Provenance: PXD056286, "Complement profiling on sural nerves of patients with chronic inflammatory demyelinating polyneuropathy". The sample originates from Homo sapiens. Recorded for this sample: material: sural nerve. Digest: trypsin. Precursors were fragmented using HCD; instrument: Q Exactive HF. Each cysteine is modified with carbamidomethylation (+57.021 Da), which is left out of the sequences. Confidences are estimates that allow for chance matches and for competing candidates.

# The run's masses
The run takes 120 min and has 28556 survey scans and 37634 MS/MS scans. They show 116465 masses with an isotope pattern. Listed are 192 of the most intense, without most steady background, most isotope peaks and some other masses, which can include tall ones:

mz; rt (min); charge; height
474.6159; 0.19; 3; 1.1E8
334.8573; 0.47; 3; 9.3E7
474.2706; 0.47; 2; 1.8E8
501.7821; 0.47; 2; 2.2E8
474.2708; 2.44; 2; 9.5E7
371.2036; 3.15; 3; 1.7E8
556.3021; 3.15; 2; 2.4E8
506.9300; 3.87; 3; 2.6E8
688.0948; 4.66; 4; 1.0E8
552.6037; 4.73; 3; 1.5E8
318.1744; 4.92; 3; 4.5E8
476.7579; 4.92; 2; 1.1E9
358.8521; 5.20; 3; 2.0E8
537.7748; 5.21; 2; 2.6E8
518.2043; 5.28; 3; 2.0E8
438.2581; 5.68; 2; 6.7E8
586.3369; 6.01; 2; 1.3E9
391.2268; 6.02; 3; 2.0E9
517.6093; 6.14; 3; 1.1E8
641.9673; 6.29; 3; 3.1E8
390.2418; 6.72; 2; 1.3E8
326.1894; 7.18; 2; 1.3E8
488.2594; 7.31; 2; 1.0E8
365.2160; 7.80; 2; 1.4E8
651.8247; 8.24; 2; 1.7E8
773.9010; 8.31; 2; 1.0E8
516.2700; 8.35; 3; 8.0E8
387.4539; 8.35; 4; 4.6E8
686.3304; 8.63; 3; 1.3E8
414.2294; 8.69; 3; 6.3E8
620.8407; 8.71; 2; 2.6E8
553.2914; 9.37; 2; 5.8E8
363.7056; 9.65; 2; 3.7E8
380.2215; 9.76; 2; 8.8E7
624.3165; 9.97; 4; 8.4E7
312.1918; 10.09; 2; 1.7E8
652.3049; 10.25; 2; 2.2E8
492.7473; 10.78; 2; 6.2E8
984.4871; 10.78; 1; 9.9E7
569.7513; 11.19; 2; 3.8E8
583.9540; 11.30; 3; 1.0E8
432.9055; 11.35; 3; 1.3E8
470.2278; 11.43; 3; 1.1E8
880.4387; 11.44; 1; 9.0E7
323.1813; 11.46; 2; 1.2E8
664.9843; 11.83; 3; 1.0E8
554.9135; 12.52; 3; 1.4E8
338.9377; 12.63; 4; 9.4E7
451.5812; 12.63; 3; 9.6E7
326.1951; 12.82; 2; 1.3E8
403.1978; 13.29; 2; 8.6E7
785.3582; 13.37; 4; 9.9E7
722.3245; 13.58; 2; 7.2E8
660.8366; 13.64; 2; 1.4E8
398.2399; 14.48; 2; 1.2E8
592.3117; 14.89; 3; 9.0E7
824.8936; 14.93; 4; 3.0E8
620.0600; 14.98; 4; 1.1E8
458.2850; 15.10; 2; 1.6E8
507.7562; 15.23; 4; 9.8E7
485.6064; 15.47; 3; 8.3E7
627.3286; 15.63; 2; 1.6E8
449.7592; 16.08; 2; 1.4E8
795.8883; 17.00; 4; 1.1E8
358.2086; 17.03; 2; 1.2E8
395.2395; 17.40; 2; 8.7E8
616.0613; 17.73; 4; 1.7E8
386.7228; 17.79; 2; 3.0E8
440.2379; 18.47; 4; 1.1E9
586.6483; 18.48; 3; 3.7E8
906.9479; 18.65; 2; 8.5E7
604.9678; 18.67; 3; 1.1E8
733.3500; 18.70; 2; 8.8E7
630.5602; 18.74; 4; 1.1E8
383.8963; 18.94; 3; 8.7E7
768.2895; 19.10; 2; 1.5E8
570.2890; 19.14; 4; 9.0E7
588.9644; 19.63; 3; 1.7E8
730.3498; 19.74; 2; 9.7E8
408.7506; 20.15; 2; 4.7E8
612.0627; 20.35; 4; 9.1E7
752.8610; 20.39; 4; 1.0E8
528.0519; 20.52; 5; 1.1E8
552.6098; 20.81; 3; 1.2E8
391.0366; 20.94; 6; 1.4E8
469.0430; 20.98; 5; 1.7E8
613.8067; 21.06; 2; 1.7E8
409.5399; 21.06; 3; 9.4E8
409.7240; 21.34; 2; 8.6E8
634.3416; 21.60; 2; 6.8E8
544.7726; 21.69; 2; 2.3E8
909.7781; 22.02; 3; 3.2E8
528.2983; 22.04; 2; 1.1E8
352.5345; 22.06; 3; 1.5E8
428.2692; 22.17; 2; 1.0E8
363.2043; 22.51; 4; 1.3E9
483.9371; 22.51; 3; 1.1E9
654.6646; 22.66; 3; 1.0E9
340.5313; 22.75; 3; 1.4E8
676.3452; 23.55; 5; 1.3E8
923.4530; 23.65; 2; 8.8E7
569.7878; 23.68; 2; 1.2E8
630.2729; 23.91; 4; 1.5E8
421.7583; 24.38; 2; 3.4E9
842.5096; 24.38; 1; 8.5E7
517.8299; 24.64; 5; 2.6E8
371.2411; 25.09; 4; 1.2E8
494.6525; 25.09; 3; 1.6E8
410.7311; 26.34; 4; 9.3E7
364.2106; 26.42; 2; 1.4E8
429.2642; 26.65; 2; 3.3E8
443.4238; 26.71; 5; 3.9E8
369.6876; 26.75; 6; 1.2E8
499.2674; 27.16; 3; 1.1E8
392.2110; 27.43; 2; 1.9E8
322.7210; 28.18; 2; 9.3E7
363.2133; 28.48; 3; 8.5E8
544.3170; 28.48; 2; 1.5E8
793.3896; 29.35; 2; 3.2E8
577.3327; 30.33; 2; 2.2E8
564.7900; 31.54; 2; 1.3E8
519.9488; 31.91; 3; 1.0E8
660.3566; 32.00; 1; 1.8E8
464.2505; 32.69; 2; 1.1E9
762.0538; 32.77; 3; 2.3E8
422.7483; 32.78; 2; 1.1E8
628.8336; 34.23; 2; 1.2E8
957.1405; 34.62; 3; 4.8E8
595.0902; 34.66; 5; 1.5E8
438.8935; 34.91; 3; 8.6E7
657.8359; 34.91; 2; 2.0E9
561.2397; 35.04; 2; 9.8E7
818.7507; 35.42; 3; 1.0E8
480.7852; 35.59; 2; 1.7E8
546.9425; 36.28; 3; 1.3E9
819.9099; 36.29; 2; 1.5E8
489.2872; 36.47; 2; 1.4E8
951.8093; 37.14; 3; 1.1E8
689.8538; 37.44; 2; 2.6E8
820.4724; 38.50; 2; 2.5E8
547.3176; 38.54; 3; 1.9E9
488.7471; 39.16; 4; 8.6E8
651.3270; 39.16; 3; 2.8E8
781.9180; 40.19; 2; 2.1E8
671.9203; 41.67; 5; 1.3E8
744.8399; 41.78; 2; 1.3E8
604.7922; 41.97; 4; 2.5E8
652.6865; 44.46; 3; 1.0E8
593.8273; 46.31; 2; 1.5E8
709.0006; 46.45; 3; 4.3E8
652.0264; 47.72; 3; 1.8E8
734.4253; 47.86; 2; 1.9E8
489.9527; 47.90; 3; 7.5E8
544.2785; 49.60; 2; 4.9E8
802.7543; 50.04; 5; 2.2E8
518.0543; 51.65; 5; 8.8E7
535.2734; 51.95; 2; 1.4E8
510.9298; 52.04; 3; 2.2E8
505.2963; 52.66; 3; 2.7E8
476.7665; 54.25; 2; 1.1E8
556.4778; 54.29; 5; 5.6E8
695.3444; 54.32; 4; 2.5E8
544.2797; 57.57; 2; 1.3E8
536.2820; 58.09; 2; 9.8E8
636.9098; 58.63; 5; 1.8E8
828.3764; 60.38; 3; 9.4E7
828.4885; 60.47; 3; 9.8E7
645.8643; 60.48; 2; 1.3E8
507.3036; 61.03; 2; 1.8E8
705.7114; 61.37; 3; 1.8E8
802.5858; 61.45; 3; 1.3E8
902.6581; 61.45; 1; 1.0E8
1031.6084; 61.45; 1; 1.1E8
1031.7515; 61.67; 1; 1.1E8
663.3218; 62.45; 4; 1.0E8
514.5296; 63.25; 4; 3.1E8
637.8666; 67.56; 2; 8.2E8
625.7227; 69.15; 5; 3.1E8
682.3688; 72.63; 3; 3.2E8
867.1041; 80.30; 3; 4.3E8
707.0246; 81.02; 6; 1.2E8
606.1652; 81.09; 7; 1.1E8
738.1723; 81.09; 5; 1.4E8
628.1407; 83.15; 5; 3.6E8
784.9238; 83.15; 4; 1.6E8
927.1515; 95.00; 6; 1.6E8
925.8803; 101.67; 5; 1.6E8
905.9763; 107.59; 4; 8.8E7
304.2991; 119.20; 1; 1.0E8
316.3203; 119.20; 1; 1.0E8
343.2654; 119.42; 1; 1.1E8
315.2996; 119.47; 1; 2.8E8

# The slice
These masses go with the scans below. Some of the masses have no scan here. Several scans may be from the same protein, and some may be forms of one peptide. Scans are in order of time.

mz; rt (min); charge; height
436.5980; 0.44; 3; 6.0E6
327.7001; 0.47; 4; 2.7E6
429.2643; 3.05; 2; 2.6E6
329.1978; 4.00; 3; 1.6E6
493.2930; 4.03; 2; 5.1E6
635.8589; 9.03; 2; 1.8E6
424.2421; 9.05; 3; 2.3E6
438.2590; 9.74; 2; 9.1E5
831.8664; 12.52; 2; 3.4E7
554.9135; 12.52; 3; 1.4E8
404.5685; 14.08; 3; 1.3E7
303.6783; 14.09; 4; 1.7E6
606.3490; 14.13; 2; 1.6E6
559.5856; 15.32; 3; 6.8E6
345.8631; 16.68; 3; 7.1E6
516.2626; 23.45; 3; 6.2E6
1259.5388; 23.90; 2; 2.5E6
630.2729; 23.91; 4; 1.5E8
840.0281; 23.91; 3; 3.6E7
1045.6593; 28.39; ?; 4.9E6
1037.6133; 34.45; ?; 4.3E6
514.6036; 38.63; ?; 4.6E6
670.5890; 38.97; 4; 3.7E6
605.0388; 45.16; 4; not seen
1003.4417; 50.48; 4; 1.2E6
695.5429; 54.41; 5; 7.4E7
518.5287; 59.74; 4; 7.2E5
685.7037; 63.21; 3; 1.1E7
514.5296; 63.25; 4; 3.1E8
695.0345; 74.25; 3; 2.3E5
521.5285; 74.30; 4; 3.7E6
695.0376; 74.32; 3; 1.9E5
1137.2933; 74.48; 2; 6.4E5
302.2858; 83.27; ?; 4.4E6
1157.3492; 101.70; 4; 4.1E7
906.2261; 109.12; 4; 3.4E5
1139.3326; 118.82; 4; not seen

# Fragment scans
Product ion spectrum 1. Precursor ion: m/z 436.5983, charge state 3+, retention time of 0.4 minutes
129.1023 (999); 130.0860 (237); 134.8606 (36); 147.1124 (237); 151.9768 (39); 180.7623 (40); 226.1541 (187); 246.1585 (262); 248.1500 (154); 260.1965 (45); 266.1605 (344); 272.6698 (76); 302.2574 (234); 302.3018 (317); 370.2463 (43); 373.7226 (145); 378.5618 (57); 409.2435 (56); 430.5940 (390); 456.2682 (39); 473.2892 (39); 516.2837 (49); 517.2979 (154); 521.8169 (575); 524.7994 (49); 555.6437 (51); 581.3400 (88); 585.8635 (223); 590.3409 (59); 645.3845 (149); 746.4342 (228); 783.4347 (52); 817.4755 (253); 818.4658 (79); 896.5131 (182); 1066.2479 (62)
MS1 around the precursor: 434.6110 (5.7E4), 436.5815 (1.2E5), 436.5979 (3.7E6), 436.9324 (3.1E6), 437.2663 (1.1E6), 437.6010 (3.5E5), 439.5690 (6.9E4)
Possible sequences:
1. HKPKATKEQLK (prob. 99%)
Peak annotations:
y1	147.1124
y2	260.1965
y4	517.2979
y5	645.3845
y6	746.4342
y6^2	373.7226
y7	817.4755
y7^2	409.2435
y8^2	473.2892
y9^2	521.8169
y10^2	585.8635
b2	266.1605
b4^2	246.1585
b9^2	524.7994
b10^2	581.3400
y1-18	129.1023
y1-17	130.0860
y3-18	370.2463
b2-18	248.1500
b5-18^2	272.6698
b9-17^2	516.2837
parent-18^3	430.5940
int(KP)	226.1541

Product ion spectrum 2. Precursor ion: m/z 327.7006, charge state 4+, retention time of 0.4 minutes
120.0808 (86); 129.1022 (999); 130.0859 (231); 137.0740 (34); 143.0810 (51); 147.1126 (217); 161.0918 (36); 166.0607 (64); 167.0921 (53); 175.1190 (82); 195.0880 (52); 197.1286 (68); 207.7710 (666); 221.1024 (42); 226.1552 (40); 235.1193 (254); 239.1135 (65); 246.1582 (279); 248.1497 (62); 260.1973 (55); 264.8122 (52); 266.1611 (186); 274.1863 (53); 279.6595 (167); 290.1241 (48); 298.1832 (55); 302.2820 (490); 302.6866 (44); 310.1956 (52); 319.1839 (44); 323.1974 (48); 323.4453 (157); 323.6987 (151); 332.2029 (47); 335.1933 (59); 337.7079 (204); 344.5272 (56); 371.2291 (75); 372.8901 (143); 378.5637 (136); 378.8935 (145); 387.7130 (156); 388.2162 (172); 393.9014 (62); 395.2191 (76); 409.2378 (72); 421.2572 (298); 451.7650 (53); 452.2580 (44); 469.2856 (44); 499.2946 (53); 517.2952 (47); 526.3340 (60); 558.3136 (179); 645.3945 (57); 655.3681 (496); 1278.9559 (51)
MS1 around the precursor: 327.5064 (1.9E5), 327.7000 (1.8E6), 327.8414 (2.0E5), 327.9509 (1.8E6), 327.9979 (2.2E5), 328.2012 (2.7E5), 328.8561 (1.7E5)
The same neutral mass as scan 1, at another charge and at about the same time. Shared peaks include scan 1's b2, b4^2, y1, y2, y4, y5 and y7^2.
Possible sequences:
1. HKPKATKEQLK (prob. 99%)
Peak annotations:
y1	147.1126
y2	260.1973
y4	517.2952
y5	645.3945
y5^2	323.1974
y7^2	409.2378
b2	266.1611
b4^2	246.1582
b6^2	332.2029
y1-18	129.1022
y1-17	130.0859
y3-17	371.2291
y4-18	499.2946
b2-18	248.1497
b8-18^2	451.7650
b8-17^2	452.2580
parent-17^4	323.4453
int(PKATK)	526.3340
parent-17^4 13C	323.6987

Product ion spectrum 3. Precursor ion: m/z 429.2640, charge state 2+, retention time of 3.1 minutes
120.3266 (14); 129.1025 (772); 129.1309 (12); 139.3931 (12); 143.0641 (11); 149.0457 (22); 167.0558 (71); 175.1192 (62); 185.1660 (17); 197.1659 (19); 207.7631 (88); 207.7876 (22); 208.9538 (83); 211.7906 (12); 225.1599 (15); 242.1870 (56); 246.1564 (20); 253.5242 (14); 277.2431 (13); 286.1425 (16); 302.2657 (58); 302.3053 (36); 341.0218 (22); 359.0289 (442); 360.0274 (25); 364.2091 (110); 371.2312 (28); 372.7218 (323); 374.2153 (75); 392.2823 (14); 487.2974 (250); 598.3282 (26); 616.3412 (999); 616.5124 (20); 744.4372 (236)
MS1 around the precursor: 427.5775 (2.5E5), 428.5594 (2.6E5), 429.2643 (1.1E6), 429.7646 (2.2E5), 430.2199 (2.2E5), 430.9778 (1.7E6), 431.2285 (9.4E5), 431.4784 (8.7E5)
Possible sequences:
1. IKELQAR (prob. 50%)
2. LKELQAR (prob. 50%)
The I/L forms fit the peaks equally well.
Peak annotations for the leading candidate:
y1	175.1192
y2	246.1564
y3	374.2153
y4	487.2974
y5	616.3412
y6	744.4372
y6^2	372.7218
b2	242.1870
b3	371.2312
y5-18	598.3282
y6-17^2	364.2091
b2-17	225.1599

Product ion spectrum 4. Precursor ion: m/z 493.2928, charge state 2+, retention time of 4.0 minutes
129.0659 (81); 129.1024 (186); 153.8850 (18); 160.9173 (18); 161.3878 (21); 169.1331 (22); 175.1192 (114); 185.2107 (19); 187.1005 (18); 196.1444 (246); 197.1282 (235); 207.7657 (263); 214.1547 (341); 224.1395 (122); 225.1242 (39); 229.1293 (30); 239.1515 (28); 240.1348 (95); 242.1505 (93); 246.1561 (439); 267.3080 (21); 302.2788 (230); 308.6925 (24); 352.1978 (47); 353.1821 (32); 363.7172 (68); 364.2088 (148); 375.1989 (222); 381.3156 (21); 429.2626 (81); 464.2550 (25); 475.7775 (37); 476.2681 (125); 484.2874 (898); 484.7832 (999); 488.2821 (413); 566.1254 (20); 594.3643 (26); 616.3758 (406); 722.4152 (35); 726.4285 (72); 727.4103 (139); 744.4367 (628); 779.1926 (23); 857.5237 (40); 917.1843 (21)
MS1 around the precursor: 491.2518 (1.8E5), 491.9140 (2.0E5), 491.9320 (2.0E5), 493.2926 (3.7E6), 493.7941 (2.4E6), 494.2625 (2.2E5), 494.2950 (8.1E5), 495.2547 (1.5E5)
Possible sequences:
1. QIQKLEAR (prob. 50%)
2. QLQKLEAR (prob. 50%)
The I/L forms fit the peaks equally well.
Peak annotations for the leading candidate:
y1	175.1192
y2	246.1561
y3	375.1989
y4	488.2821
y5	616.3758
y5^2	308.6925
y6	744.4367
y7	857.5237
y7^2	429.2626
b2	242.1505
y2-17	229.1293
y6-18	726.4285
y6-17	727.4103
y6-18^2	363.7172
y6-17^2	364.2088
b2-18	224.1395
b2-17	225.1242
b3-18	352.1978
b3-17	353.1821
b5-17	594.3643
b6-18	722.4152
a2	214.1547
parent-18^2	484.2874
parent-17^2	484.7832

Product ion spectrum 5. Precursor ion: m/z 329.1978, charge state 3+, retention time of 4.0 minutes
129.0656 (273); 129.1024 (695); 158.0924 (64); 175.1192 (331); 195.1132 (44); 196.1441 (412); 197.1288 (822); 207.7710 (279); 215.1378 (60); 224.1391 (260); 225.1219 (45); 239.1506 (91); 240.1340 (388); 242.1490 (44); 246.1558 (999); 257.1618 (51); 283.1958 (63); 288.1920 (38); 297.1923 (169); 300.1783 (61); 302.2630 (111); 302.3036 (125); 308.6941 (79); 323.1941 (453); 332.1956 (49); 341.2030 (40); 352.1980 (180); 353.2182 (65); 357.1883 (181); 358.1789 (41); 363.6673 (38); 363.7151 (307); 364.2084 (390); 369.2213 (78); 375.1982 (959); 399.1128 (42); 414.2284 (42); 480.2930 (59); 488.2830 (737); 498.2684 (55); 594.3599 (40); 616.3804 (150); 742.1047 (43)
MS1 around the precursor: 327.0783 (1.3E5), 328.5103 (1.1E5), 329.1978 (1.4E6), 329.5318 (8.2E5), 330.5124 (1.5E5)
Possible sequences:
1. QIQKLEAR (prob. 50%)
2. QLQKLEAR (prob. 50%)
The I/L forms fit the peaks equally well.
Peak annotations for the leading candidate:
y1	175.1192
y2	246.1558
y3	375.1982
y4	488.2830
y5	616.3804
y5^2	308.6941
b2	242.1490
y1-17	158.0924
y3-18	357.1883
y5-17^2	300.1783
y6-18^2	363.7151
y6-17^2	364.2084
b2-18	224.1391
b2-17	225.1219
b3-18	352.1980
b4-18	480.2930
b5-17	594.3599
b5-18^2	297.1923
parent-18^3	323.1941
int(QK)	257.1618

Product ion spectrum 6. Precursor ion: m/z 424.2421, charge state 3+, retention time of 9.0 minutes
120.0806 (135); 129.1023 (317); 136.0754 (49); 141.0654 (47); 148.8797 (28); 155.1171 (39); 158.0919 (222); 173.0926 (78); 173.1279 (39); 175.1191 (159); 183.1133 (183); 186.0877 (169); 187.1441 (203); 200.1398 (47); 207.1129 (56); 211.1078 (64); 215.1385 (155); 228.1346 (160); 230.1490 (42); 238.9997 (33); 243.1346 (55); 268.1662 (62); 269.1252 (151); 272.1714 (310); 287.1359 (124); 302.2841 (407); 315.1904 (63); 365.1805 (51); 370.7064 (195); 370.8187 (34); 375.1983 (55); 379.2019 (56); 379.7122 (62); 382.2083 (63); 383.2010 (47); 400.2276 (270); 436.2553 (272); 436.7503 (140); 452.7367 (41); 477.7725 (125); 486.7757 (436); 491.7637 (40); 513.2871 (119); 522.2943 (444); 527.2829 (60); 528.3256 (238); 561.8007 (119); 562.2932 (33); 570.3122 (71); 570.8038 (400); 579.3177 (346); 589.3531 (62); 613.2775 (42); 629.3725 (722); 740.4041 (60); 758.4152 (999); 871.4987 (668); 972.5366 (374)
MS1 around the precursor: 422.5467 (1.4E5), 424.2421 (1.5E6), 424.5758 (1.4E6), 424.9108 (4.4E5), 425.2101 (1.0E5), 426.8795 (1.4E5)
Possible sequences:
1. INATLETKQPR (prob. 99%)
Peak annotations:
y1	175.1191
y2	272.1714
y3	400.2276
y4	528.3256
y5	629.3725
y5^2	315.1904
y6	758.4152
y6^2	379.7122
y8^2	486.7757
y9^2	522.2943
y10^2	579.3177
b2	228.1346
y1-17	158.0919
y3-17	383.2010
y6-18	740.4041
y6-18^2	370.7064
y8-18^2	477.7725
y9-18^2	513.2871
y10-18^2	570.3122
y10-17^2	570.8038
b2-17	211.1078
b4-18	382.2083
b9-17^2	491.7637
a2	200.1398
int(AT)	173.0926
int(NA)	186.0877
int(TL-28)	187.1441
int(TL)	215.1385
int(TK)	230.1490
int(LE)	243.1346
int(NAT-18)	269.1252
int(NAT)	287.1359

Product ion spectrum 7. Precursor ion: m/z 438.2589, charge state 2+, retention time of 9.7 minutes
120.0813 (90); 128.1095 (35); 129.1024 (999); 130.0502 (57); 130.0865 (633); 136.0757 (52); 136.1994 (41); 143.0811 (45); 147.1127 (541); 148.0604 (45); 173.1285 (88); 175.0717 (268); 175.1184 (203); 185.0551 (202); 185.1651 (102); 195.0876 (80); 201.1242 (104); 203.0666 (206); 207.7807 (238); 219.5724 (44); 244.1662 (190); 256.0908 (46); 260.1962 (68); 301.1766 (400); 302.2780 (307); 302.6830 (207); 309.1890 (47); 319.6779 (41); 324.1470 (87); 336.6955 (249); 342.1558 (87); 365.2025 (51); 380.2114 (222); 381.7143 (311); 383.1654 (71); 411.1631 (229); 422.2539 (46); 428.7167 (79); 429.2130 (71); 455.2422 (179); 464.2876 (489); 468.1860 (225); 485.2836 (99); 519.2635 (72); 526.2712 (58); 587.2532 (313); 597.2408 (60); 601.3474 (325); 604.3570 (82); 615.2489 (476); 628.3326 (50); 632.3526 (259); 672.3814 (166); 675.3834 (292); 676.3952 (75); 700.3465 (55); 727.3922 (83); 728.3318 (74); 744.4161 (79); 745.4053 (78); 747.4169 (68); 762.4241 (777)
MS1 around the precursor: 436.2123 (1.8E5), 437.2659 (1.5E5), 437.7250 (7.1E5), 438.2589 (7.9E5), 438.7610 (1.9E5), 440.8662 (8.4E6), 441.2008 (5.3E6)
Possible sequences:
1. LSQRFPK (prob. 95%)
Peak annotations:
y1	147.1127
y2	244.1662
y5	675.3834
y6	762.4241
y6^2	381.7143
b2	201.1242
b4	485.2836
b5	632.3526
b6^2	365.2025
y1-18	129.1024
y1-17	130.0865
y6-18	744.4161
y6-17	745.4053
a2	173.1285
a5	604.3570
int(SQRF)	519.2635
imm(F)	120.0813

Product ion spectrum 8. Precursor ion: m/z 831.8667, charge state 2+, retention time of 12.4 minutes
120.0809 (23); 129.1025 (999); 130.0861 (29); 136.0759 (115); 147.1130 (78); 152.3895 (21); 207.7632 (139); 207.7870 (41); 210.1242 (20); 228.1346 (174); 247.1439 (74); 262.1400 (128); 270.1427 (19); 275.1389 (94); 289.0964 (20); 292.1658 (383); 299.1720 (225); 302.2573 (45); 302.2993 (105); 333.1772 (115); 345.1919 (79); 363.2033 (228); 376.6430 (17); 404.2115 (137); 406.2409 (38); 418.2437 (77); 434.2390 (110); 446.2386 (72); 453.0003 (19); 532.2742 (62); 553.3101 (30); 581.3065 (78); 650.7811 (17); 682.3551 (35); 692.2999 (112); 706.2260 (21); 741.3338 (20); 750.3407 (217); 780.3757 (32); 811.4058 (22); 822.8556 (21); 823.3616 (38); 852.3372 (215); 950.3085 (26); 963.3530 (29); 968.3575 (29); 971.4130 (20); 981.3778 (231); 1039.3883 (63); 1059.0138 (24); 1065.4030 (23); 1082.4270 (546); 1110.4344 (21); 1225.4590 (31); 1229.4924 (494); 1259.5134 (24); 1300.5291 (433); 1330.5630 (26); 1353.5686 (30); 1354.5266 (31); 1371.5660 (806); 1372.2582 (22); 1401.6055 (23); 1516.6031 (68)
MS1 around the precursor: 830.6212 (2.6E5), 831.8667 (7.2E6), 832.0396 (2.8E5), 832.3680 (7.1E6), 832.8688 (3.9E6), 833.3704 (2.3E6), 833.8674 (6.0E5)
Possible sequences:
1. YKAAFTECCQAADK (prob. 99%)
Peak annotations:
y1	147.1130
y2	262.1400
y3	333.1772
y4	404.2115
y5	532.2742
y6	692.2999
y7	852.3372
y8	981.3778
y9	1082.4270
y10	1229.4924
y11	1300.5291
y11^2	650.7811
y12	1371.5660
y13^2	750.3407
b2	292.1658
b3	363.2033
b4	434.2390
b5	581.3065
b6	682.3551
b7	811.4058
b8	971.4130
b10	1259.5134
b11	1330.5630
b12	1401.6055
b13	1516.6031
y1-18	129.1025
y1-17	130.0861
y8-18	963.3530
y9-17	1065.4030
y12-18	1353.5686
y12-17	1354.5266
y13-18^2	741.3338
b2-17	275.1389
b3-18	345.1919
a5	553.3101
parent-18^2	822.8556
parent-17^2	823.3616
int(CQ)	289.0964
int(KAAF)	418.2437
imm(F)	120.0809
imm(Y)	136.0759

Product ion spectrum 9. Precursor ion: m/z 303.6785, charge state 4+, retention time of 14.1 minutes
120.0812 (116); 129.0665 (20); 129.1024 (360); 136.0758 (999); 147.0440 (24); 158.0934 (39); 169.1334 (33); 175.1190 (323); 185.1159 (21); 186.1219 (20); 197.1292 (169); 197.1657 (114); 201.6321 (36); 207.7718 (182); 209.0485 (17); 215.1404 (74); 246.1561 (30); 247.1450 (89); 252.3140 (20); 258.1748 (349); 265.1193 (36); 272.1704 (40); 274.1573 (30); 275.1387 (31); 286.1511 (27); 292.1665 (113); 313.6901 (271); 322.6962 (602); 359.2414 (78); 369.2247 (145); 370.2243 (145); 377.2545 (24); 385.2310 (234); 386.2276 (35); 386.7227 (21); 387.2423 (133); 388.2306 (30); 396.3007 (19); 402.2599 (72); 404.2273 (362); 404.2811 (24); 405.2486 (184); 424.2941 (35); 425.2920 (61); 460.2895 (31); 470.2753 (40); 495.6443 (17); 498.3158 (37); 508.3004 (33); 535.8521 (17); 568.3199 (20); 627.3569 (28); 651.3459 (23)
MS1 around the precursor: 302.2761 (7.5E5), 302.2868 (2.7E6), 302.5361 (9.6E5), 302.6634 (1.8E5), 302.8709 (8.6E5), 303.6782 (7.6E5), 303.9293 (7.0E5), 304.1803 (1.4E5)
Possible sequences:
1. KYLYEIARR (prob. 99%)
Peak annotations:
y1	175.1190
y3	402.2599
y3^2	201.6321
y4^2	258.1748
y5^2	322.6962
y6^2	404.2273
b2	292.1665
b3	405.2486
b4	568.3199
y1-17	158.0934
y3-17	385.2310
y4-17	498.3158
y5-17	627.3569
y5-18^2	313.6901
b2-18	274.1573
b2-17	275.1387
b3-18	387.2423
a3	377.2545
int(EIAR)	470.2753
imm(Y)	136.0758

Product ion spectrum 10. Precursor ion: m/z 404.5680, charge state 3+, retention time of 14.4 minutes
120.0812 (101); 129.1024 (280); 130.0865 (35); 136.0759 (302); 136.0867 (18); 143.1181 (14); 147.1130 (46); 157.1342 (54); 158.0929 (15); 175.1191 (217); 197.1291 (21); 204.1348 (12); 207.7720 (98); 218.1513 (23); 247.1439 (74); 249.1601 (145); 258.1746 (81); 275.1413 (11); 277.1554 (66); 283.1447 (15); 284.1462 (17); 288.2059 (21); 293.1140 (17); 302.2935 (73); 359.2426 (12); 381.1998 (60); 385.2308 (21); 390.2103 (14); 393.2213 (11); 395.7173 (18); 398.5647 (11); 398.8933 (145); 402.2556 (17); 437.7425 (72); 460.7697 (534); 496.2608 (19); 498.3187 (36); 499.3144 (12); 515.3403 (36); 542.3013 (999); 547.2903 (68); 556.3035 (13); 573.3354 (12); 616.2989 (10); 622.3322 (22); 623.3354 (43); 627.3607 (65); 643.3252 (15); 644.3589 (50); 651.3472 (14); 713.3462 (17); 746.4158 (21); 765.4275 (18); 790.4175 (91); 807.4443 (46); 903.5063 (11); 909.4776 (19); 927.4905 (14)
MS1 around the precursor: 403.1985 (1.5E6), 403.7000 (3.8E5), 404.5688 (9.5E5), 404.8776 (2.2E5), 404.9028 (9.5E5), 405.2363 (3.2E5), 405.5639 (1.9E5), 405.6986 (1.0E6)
The same neutral mass as scan 9, in a different charge state and at about the same time. The peaks in common include scan 9's y1, y3 and y4^2.
Possible sequences:
1. KYLYEIARR (prob. 99%)
Peak annotations:
y1	175.1191
y3	402.2556
y4	515.3403
y4^2	258.1746
y6	807.4443
y7^2	460.7697
y8^2	542.3013
y1-17	158.0929
y3-17	385.2308
y4-17	498.3187
y5-17	627.3607
y6-17	790.4175
y6-17^2	395.7173
y7-17	903.5063
b2-17	275.1413
parent-18^3	398.5647
parent-17^3	398.8933
int(YL-28)	249.1601
int(YL)	277.1554
int(YE)	293.1140
imm(Y)	136.0759

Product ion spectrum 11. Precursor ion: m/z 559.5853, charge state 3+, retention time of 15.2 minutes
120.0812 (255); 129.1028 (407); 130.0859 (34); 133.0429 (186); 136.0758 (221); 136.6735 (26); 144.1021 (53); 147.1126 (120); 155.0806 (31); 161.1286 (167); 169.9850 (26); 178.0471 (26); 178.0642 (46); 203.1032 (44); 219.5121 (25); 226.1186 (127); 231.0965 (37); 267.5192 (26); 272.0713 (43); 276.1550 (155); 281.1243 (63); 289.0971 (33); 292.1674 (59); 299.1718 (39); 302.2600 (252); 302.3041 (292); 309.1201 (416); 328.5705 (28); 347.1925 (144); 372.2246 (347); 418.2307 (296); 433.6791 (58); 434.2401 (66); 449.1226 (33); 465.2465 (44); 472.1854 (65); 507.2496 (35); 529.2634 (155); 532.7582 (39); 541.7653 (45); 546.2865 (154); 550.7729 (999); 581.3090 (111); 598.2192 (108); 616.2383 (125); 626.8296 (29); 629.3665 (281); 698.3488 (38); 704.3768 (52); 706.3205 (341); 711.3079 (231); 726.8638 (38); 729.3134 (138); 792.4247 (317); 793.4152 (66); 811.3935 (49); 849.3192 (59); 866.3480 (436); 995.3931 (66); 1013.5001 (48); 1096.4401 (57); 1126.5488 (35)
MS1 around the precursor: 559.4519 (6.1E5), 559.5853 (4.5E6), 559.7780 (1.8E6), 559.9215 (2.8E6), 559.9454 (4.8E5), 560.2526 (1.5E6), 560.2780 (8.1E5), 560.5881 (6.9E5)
Possible sequences: unassigned

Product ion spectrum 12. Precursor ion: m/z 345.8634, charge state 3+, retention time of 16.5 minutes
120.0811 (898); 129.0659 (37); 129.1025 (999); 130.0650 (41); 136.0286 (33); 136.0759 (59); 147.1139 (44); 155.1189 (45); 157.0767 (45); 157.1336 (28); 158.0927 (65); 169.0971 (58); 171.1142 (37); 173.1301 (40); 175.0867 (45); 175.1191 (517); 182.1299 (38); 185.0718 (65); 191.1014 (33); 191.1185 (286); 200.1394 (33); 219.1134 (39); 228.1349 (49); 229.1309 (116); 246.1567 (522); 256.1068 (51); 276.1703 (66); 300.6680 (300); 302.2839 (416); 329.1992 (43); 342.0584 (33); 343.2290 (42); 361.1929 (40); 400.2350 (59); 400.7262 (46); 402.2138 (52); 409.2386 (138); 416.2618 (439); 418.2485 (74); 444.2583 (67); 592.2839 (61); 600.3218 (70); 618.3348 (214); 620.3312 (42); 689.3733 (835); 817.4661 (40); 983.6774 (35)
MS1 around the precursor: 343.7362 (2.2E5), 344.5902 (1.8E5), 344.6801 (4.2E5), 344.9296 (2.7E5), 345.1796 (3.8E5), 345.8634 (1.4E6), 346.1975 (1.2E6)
Possible sequences:
1. AFKAW[Oxidation]AVAR (prob. 90%)
Peak annotations:
y1	175.1191
y2	246.1567
y4	416.2618
y5	618.3348
y6	689.3733
y7	817.4661
y7^2	409.2386
b2	219.1134
b4	418.2485
y1-17	158.0927
y2-17	229.1309
y7-17^2	400.7262
b3-18	329.1992
b4-18	400.2350
a2	191.1185
int(AV)	171.1142
int(KA)	200.1394
int(FK)	276.1703
int(KAW[Oxidation])	402.2138
imm(F)	120.0811

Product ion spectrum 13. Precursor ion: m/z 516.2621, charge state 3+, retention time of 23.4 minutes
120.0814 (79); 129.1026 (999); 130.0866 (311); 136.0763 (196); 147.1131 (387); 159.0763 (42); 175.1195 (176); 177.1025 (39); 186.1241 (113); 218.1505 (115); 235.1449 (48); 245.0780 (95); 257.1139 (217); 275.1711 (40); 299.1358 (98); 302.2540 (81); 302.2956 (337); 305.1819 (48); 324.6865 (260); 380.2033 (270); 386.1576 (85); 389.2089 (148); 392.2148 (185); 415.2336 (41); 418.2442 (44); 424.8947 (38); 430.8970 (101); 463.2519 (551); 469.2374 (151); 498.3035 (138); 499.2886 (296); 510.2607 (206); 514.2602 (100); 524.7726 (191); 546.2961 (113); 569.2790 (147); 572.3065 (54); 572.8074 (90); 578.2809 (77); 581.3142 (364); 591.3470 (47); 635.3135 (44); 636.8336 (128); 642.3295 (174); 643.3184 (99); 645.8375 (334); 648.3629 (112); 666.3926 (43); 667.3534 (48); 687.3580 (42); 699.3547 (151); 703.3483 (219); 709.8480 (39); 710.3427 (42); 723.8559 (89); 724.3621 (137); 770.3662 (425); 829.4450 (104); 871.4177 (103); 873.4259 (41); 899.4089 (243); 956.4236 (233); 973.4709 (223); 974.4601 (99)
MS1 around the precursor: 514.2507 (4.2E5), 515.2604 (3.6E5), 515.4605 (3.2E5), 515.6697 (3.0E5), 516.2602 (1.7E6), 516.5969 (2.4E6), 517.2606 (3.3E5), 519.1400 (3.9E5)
Possible sequences:
1. [Formyl]-LDELRDEGKASSAK (prob. 85%)
Peak annotations:
y1	147.1131
y2	218.1505
y3	305.1819
y4	392.2148
y5	463.2519
y6	591.3470
y7	648.3629
y7^2	324.6865
y8^2	389.2089
y10^2	524.7726
y11^2	581.3142
y12^2	645.8375
y13^2	703.3483
y13^3	469.2374
b2	257.1139
b3	386.1576
b6	770.3662
b7	899.4089
b8	956.4236
b10^2	578.2809
y1-18	129.1026
y1-17	130.0866
y8-18^2	380.2033
y11-18^2	572.3065
y11-17^2	572.8074
y12-18^2	636.8336
b10-18^2	569.2790
a7	871.4177
parent-18^3	510.2607
int(AS)	159.0763
int(GK)	186.1241
int(DE)	245.0780
int(DELR)	514.2602

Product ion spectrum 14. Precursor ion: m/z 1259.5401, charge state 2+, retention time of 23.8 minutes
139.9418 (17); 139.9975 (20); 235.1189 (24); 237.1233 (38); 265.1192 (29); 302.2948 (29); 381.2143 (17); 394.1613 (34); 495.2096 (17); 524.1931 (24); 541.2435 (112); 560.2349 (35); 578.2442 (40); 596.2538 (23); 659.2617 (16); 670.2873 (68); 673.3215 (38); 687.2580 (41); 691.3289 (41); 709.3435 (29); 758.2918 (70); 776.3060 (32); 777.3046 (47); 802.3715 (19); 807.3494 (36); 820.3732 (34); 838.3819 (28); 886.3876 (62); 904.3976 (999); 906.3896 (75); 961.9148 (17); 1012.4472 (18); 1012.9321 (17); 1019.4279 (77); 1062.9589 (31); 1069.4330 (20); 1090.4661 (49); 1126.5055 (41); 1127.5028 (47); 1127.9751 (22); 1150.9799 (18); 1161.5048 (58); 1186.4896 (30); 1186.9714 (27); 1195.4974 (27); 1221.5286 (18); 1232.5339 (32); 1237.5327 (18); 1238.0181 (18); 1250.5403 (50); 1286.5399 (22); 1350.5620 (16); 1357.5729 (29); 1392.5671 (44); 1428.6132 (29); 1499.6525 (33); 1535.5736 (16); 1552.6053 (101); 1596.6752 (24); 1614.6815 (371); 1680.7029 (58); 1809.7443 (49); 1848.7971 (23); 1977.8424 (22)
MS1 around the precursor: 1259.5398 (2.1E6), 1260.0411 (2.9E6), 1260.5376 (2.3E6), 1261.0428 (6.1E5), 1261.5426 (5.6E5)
Possible sequences:
1. TYETTLEKCCAAADPHECYAK (prob. 99%)
Peak annotations:
y3	381.2143
y4	541.2435
y5	670.2873
y6	807.3494
y7	904.3976
y8	1019.4279
y9	1090.4661
y10	1161.5048
y11	1232.5339
y12	1392.5671
y13	1552.6053
y14	1680.7029
y15	1809.7443
y16^2	961.9148
y17^2	1012.4472
y18^2	1062.9589
y19^2	1127.5028
b2	265.1192
b3	394.1613
b4	495.2096
b5	596.2538
b6	709.3435
b7	838.3819
b9	1126.5055
b10	1286.5399
b11	1357.5729
b12	1428.6132
b13	1499.6525
b14	1614.6815
b16	1848.7971
b17	1977.8424
b18^2	1069.4330
b19^2	1150.9799
b20^2	1186.4896
y7-18	886.3876
y13-17	1535.5736
b5-18	578.2442
b6-18	691.3289
b7-18	820.3732
b14-18	1596.6752
a2	237.1233
parent-18^2	1250.5403
int(PH)	235.1189
int(PHEC)	524.1931
int(PHECY)	687.2580
int(PHECYA)	758.2918

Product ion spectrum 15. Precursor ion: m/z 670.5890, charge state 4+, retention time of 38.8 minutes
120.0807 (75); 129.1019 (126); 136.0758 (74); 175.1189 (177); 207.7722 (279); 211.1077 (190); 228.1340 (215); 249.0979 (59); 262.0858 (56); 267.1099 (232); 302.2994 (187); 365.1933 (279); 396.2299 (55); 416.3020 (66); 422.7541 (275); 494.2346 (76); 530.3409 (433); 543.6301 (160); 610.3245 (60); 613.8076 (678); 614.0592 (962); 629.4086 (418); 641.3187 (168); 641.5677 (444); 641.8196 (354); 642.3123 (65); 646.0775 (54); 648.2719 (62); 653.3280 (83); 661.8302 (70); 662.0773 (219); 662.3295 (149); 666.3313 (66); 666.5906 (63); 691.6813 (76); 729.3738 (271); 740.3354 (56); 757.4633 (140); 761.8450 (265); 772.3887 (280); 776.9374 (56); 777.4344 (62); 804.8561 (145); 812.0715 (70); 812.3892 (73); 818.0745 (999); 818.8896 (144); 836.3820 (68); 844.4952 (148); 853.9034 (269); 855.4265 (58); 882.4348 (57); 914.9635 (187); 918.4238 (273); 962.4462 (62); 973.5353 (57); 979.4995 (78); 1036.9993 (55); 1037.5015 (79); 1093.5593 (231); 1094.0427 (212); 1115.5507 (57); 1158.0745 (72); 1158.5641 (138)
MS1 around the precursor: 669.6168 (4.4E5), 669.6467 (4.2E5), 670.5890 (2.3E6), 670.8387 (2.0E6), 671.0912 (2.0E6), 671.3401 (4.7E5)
Possible sequences:
1. VQHELDEAEERADIAESQVNKLR (prob. 99%)
Peak annotations:
y1	175.1189
y3	416.3020
y4	530.3409
y5	629.4086
y6	757.4633
y7	844.4952
y7^2	422.7541
y8	973.5353
y14^3	543.6301
y16^3	610.3245
y17^2	979.4995
y17^3	653.3280
y18^2	1036.9993
y18^3	691.6813
y19^2	1093.5593
y19^3	729.3738
y20^2	1158.0745
y20^3	772.3887
y21^3	818.0745
y21^4	613.8076
b2	228.1340
b3	365.1933
b4	494.2346
b13^2	761.8450
b15^2	853.9034
b16^2	918.4238
b2-17	211.1077
parent-17^4	666.3313
int(HE-18)	249.0979
int(HE)	267.1099
y21^4 13C	614.0592
y18^2 13C	1037.5015

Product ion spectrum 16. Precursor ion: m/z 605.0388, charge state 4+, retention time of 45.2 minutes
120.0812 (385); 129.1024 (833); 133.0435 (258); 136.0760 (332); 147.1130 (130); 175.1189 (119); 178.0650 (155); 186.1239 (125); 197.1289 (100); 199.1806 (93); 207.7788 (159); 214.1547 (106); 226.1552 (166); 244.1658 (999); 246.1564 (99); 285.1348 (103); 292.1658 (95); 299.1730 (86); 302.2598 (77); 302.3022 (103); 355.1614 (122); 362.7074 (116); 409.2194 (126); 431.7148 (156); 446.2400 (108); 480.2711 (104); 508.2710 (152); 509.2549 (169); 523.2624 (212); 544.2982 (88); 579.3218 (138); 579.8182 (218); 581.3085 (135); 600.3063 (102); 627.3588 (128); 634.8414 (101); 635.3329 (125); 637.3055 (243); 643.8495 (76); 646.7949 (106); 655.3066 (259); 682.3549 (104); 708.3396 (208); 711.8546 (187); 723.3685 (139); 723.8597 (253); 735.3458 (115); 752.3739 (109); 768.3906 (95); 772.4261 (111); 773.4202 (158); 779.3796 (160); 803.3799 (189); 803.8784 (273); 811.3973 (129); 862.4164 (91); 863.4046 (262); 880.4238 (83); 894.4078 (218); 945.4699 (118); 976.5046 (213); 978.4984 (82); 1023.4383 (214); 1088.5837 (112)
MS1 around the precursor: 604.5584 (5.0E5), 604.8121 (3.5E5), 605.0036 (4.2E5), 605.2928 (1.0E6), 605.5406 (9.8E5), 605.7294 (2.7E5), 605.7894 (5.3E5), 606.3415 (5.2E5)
Possible sequences:
1. YKAAFTECCQ[Deamidated]AADKAACLLPK (prob. 45%)
2. YKAAFTECCQAADKAACLLPK as its M+1 isotope (prob. 5%)
The 1 Da shift has two readings: isotope or deamidation.
Peak annotations for the leading candidate:
y1	147.1130
y2	244.1658
y11^2	579.3218
y12^2	643.8495
y13^2	723.8597
y14^2	803.8784
b2	292.1658
b5	581.3085
b6	682.3549
b7	811.3973
y1-18	129.1024
y2-18	226.1552
y12-18^2	634.8414
y12-17^2	635.3329
imm(F)	120.0812
imm(C(cam))	133.0435
imm(Y)	136.0760

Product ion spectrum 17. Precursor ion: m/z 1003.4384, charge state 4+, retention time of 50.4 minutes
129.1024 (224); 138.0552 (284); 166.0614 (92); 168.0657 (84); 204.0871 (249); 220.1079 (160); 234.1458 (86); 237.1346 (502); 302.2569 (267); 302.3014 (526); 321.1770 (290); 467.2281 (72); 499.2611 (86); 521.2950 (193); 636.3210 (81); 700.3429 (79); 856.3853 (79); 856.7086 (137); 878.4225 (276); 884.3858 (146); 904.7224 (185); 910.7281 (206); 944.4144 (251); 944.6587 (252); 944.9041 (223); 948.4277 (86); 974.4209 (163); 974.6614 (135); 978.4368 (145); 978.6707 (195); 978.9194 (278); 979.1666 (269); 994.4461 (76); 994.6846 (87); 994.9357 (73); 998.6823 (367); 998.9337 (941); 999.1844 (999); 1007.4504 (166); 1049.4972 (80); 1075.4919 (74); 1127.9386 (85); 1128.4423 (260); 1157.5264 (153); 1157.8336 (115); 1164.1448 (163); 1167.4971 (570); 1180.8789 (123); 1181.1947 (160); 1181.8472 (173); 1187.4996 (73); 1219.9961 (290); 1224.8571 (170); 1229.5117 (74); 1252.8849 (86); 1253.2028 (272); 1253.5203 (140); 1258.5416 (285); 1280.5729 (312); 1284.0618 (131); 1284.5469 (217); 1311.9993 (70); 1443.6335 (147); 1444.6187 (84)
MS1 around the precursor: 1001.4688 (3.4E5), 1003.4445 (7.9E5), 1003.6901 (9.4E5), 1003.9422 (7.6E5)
Possible sequences:
1. VHTECCHGDLLECADDRADLAKYICENQDSISSK as its M+1 isotope (prob. 25%)
2. VHTECCHGDLLECADDR[Deamidated]ADLAKYICENQDSISSK (prob. 5%)
The 1 Da shift has two readings: isotope or deamidation.
Peak annotations for the leading candidate:
y2	234.1458
y3	321.1770
y5	521.2950
y6	636.3210
y8	878.4225
y9	1007.4504
y10	1167.4971
y11	1280.5729
y12	1443.6335
y18^2	1049.4972
y30^3	1181.8472
y31^3	1224.8571
y32^3	1258.5416
b2	237.1346
b4	467.2281
b19^2	1127.9386
b21^2	1219.9961
b22^2	1284.0618
b22^3	856.3853
b23^3	910.7281
b24^3	948.4277
y1-18	129.1024
parent-18^4	998.6823
parent-17^4	998.9337
parent-17^4 13C	999.1844
b19^2 13C	1128.4423

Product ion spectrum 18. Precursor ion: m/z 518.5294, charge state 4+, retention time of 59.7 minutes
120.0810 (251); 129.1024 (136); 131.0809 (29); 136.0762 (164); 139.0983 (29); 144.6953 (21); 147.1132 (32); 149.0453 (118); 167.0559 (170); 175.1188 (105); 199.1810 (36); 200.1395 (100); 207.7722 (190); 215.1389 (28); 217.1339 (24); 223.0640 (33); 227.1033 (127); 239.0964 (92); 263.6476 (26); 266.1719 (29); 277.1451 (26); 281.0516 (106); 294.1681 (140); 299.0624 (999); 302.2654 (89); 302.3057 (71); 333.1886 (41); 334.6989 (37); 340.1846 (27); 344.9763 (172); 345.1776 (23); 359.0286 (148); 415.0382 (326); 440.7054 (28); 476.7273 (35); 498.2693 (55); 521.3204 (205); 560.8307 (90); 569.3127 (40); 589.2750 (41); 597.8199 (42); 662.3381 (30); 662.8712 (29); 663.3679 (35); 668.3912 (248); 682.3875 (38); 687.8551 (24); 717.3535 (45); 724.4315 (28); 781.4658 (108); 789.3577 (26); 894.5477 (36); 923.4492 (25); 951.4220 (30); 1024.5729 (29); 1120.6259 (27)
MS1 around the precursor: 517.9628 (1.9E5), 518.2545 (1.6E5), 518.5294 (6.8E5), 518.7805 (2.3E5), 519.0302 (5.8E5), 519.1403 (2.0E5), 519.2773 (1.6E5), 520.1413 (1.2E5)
Possible sequences:
1. RHP[Oxidation]YFYAPELLFFAKR (prob. 70%)
Peak annotations:
y1	175.1188
y4	521.3204
y5	668.3912
y5^2	334.6989
y6	781.4658
y7	894.5477
y9^2	560.8307
b2	294.1681
b5	717.3535
b6^2	440.7054
b9^2	589.2750
b2-17	277.1451
a2	266.1719
int(PEL)	340.1846
imm(F)	120.0810
imm(Y)	136.0762

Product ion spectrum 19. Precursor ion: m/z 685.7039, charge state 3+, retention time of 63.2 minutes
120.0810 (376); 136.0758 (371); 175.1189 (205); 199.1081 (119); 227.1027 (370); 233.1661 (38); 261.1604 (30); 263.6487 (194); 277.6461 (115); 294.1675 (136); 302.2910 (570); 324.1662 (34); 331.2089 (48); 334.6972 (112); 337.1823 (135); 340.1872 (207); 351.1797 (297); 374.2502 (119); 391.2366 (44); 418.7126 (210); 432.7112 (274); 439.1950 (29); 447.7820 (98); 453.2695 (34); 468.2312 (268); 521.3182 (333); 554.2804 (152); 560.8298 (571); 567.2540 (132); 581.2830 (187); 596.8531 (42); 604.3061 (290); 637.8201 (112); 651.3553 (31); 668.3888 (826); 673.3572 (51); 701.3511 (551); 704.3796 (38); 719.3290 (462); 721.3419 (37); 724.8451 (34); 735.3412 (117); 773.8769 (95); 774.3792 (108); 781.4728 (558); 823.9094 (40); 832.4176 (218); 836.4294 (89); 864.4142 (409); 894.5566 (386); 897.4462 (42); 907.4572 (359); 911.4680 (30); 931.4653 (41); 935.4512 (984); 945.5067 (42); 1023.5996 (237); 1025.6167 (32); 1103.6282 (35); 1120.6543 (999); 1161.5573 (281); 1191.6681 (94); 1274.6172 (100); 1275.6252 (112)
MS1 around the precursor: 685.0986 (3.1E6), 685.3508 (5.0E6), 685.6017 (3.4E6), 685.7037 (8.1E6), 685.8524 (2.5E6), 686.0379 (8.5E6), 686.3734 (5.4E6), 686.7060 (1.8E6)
Possible sequences:
1. RHPYFYAPELLFFAKR (prob. 99%)
Peak annotations:
y1	175.1189
y3	374.2502
y4	521.3182
y4^2	261.1604
y5	668.3888
y5^2	334.6972
y6	781.4728
y6^2	391.2366
y7	894.5566
y7^2	447.7820
y8	1023.5996
y9	1120.6543
y9^2	560.8298
b2	294.1675
b4	554.2804
b4^2	277.6461
b5	701.3511
b5^2	351.1797
b6	864.4142
b6^2	432.7112
b7	935.4512
b7^2	468.2312
b9	1161.5573
b9^2	581.2830
b10^2	637.8201
y5-17	651.3553
y9-17	1103.6282
b13-18^2	832.4176
a5	673.3572
a7	907.4572
int(PE-28)	199.1081
int(PE)	227.1027
int(PEL)	340.1872
int(PELL)	453.2695
imm(F)	120.0810
imm(Y)	136.0758

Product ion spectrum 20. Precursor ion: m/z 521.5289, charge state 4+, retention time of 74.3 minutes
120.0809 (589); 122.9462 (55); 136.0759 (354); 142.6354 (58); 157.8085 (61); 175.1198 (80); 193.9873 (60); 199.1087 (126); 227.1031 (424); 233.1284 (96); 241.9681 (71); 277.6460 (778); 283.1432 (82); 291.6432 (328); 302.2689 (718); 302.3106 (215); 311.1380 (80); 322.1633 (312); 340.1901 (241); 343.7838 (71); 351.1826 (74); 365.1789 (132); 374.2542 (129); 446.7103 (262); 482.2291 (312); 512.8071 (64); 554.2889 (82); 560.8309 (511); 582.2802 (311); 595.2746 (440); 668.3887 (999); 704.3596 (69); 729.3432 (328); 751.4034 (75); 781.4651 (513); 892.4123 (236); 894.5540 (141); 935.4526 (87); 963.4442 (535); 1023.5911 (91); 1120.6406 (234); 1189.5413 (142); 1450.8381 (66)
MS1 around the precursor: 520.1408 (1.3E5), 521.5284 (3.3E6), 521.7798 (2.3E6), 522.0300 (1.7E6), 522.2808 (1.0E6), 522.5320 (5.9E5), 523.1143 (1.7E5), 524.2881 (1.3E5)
Relative to scan 19, this peptide measures about 28.00 Da heavier. Recurring here: that scan's y1, y3, y5, y6, y7, y8, y9 and y9^2. Moved by the same mass, divided by the ion's charge: that scan's b2 to 322.1633, b4 to 582.2802, b4^2 to 291.6432, b5 to 729.3432, b5^2 to 365.1789.
Possible sequences:
1. [Formyl]-RHPYFYAPELLFFAKR (prob. 85%)
Peak annotations:
y1	175.1198
y3	374.2542
y5	668.3887
y6	781.4651
y7	894.5540
y8	1023.5911
y9	1120.6406
y9^2	560.8309
y12^2	751.4034
b2	322.1633
b4	582.2802
b4^2	291.6432
b5	729.3432
b5^2	365.1789
b6	892.4123
b6^2	446.7103
b7	963.4442
b7^2	482.2291
b9	1189.5413
b9^2	595.2746
a7	935.4526
int(PE-28)	199.1087
int(PE)	227.1031
int(YF-28)	283.1432
int(YF)	311.1380
int(PEL)	340.1901
imm(F)	120.0809
imm(Y)	136.0759

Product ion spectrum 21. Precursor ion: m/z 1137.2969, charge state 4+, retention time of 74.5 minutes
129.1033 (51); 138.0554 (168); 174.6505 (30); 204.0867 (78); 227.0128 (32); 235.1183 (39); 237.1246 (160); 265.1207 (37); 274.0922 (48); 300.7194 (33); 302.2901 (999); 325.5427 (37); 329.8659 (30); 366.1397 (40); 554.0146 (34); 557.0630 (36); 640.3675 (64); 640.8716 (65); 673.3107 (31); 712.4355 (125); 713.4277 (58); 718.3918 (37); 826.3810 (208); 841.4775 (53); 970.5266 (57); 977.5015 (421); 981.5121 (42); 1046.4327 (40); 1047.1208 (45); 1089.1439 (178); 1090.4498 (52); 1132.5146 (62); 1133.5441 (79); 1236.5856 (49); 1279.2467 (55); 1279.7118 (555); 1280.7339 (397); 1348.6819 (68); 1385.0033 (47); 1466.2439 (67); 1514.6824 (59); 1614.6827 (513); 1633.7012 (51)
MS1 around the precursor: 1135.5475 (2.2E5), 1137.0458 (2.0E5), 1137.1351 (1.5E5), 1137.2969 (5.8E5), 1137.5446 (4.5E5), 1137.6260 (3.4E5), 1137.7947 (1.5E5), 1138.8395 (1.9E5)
Possible sequences:
1. TYETTLEKCCAAADPHECYAKVFDEFKPLVEEPQNLIK as its M+2 isotope (prob. 60%)
Peak annotations:
y6	712.4355
y7	841.4775
y8	970.5266
y11	1279.7118
y11^2	640.3675
y22^2	1348.6819
y24^3	977.5015
b2	265.1207
b14	1614.6827
b26^3	1046.4327
b27^3	1089.1439
y1-18	129.1033
a2	237.1246
parent-17^4	1132.5146
int(PH)	235.1183
y11^2 13C	640.8716

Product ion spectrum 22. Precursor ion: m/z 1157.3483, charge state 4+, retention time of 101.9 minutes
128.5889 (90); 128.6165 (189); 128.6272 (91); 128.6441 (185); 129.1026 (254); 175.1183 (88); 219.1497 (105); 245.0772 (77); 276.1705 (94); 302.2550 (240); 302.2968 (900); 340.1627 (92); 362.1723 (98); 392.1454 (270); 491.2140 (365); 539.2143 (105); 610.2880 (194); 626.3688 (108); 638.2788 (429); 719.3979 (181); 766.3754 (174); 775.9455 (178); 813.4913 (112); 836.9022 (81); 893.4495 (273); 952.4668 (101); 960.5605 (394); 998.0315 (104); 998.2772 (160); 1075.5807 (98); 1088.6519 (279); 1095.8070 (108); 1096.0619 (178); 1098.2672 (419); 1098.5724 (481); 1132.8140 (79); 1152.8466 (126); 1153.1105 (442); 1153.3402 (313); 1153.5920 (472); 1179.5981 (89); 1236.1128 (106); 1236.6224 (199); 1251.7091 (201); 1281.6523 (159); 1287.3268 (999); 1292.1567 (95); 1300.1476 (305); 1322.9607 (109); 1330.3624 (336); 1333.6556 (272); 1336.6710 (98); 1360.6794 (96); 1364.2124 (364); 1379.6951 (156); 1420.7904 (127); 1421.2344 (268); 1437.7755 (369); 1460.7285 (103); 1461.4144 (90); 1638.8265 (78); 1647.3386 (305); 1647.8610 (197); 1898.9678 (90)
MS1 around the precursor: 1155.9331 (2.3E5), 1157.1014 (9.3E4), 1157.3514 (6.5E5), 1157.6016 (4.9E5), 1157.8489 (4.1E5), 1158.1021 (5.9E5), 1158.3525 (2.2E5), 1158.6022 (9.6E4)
Possible sequences:
1. VFDEFKPLVEEPQNLIKQNCELFEQLGEYKFQNALLVR as its M+1 isotope (prob. 25%)
2. VFDEFKPLVEEPQNLIKQN[Deamidated]CELFEQLGEYKFQNALLVR (prob. 20%)
3. VFDEFKPLVEEPQNLIKQNCELFEQ[Deamidated]LGEYKFQNALLVR (prob. 10%)
4. VFDEFKPLVEEPQNLIKQ[Deamidated]NCELFEQLGEYKFQNALLVR (prob. 10%)
Peak annotations for the leading candidate:
y1	175.1183
y7	813.4913
y8	960.5605
y9	1088.6519
y10	1251.7091
y10^2	626.3688
y12	1437.7755
y12^2	719.3979
y13^2	775.9455
y20^2	1236.1128
y21^2	1300.1476
y22^2	1364.2124
y32^3	1287.3268
b3	362.1723
b4	491.2140
b5	638.2788
b6	766.3754
b9	1075.5807
b11	1333.6556
b14^2	836.9022
b15^2	893.4495
b16	1898.9678
a2	219.1497
a5	610.2880
parent-17^4	1152.8466
int(DE)	245.0772
int(FK)	276.1705
int(PQN)	340.1627
int(FDE)	392.1454
int(FDEF)	539.2143
y20^2 13C	1236.6224

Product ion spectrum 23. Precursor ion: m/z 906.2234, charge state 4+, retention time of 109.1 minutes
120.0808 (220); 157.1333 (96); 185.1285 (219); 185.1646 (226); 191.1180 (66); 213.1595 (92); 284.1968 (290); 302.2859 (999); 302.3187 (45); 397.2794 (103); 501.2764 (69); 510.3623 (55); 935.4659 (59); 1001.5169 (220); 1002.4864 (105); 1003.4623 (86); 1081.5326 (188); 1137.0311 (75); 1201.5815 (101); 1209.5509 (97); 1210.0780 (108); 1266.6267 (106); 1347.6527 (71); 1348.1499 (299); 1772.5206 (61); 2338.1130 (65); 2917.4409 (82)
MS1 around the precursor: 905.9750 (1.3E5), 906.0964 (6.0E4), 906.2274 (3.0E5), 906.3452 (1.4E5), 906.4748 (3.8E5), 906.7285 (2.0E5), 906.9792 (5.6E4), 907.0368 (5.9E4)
Possible sequences:
1. ALVLIAFAQYLQ[Deamidated]QCPFEDHVKLVNEVTEFAK (prob. 50%)
2. ALVLIAFAQYLQQ[Deamidated]CPFEDHVKLVNEVTEFAK (prob. 40%)
The fragments leave the site open.
Peak annotations for the leading candidate:
y17^2	1001.5169
y18^2	1081.5326
y20^2	1210.0780
y21^2	1266.6267
y22^2	1348.1499
b2	185.1285
b3	284.1968
b4	397.2794
b5	510.3623
y20-17^2	1201.5815
a2	157.1333
int(LV-28)	185.1646
int(LV)	213.1595
imm(F)	120.0808

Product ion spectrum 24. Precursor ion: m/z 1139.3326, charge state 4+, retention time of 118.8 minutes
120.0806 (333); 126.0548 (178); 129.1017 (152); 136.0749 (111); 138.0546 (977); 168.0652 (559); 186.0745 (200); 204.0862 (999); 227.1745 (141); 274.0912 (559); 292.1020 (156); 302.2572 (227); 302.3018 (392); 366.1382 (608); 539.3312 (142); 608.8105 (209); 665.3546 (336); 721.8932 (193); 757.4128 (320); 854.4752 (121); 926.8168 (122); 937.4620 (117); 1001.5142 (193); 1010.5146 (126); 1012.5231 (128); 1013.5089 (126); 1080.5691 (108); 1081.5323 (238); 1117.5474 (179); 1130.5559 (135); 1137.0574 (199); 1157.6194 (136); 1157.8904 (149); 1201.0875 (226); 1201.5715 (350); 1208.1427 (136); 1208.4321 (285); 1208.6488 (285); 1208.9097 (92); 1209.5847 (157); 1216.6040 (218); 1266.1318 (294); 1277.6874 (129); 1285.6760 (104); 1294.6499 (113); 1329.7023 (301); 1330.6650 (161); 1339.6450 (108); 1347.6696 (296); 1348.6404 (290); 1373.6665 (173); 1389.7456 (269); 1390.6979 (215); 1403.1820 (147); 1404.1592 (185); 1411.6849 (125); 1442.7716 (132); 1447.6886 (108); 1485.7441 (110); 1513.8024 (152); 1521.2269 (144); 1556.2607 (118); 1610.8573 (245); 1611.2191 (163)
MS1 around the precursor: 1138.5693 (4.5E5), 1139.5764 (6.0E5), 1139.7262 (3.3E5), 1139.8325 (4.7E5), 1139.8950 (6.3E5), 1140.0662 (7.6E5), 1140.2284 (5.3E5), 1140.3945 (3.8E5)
Possible sequences:
1. DLGEENFKALVLIAFAQYLQQCPFEDHVKLVNEVTEFAK as its M+1 isotope (prob. 85%)
Peak annotations:
y8	937.4620
y11	1277.6874
y17^2	1001.5142
y18^2	1081.5323
y20^2	1209.5847
y21^2	1266.1318
y22^2	1347.6696
y23^2	1411.6849
y26^2	1556.2607
b10	1117.5474
b11	1216.6040
b11^2	608.8105
b12	1329.7023
b12^2	665.3546
b13	1442.7716
b13^2	721.8932
b14	1513.8024
b14^2	757.4128
y1-18	129.1017
y14-18	1610.8573
y19-17^2	1137.0574
y20-17^2	1201.0875
y23-17^2	1403.1820
imm(F)	120.0806
imm(Y)	136.0749

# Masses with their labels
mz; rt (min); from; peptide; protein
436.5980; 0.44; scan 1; HKPKATKEQLK; ALB
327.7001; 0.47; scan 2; HKPKATKEQLK; ALB
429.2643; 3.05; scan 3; IKELQAR (I or L uncertain); MYH7 (or a close relative)
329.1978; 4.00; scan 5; QIQKLEAR (I or L uncertain); MYH7 (or a close relative)
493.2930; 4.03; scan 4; QIQKLEAR (I or L uncertain); MYH7 (or a close relative)
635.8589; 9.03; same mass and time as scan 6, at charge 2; INATLETKQPR; MYH7 (or a close relative)
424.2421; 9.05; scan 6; INATLETKQPR; MYH7 (or a close relative)
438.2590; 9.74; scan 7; LSQRFPK; ALB
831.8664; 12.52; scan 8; YKAAFTECCQAADK; ALB
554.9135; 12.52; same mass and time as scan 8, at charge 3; YKAAFTECCQAADK; ALB
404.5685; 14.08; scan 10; KYLYEIARR; ALB
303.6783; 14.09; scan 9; KYLYEIARR; ALB
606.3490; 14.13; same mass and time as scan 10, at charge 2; KYLYEIARR; ALB
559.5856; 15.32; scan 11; unknown; -
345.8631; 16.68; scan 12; AFKAW[Oxidation]AVAR; ALB
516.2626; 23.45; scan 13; [Formyl]-LDELRDEGKASSAK; ALB
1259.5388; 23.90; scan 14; TYETTLEKCCAAADPHECYAK; ALB
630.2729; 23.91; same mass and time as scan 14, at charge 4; TYETTLEKCCAAADPHECYAK; ALB
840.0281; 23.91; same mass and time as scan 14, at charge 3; TYETTLEKCCAAADPHECYAK; ALB
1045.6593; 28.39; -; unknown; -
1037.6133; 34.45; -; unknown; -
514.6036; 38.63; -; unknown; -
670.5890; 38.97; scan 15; VQHELDEAEERADIAESQVNKLR; MYH7 (or a close relative)
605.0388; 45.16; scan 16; YKAAFTECCQ[Deamidated]AADKAACLLPK (only a guess); ALB, if the peptide is right
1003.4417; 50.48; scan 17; VHTECCHGDLLECADDRADLAKYICENQDSISSK as its M+1 isotope (only a guess); ALB, if the peptide is right
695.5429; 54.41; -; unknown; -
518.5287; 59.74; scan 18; RHP[Oxidation]YFYAPELLFFAKR (uncertain); ALB, if the peptide is right
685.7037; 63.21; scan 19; RHPYFYAPELLFFAKR; ALB
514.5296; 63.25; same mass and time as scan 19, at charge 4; RHPYFYAPELLFFAKR; ALB
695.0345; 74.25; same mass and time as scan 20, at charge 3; [Formyl]-RHPYFYAPELLFFAKR; ALB
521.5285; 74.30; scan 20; [Formyl]-RHPYFYAPELLFFAKR; ALB
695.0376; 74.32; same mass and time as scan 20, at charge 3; [Formyl]-RHPYFYAPELLFFAKR; ALB
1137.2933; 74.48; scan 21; TYETTLEKCCAAADPHECYAKVFDEFKPLVEEPQNLIK as its M+2 isotope (uncertain); ALB, if the peptide is right
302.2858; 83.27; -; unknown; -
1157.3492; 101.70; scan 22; VFDEFKPLVEEPQNLIKQNCELFEQLGEYKFQNALLVR as its M+1 isotope (only a guess); ALB, if the peptide is right
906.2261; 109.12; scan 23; ALVLIAFAQYLQ[Deamidated]QCPFEDHVKLVNEVTEFAK (site uncertain); ALB
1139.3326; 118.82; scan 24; DLGEENFKALVLIAFAQYLQQCPFEDHVKLVNEVTEFAK as its M+1 isotope; ALB

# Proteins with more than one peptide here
- Scans 1, 2, 7, 8, 9, 10, 12, 13, 14, 19, 20, 23 and 24: 10 peptides of Albumin (ALB, P02768). These scans cover residues 37-75, 161-198, 206-219, 234-249, 376-396 and 559-569 of its 609 residues. Scans 16, 17, 18, 21 and 22 may belong here too.
- Scans 3, 4, 5, 6 and 15: 4 peptides of Myosin-7 (MYH7, P12883). These scans cover residues 443-453, 1108-1114, 1811-1818 and 1899-1921 of its 1935 residues. Each could also come from a close relative.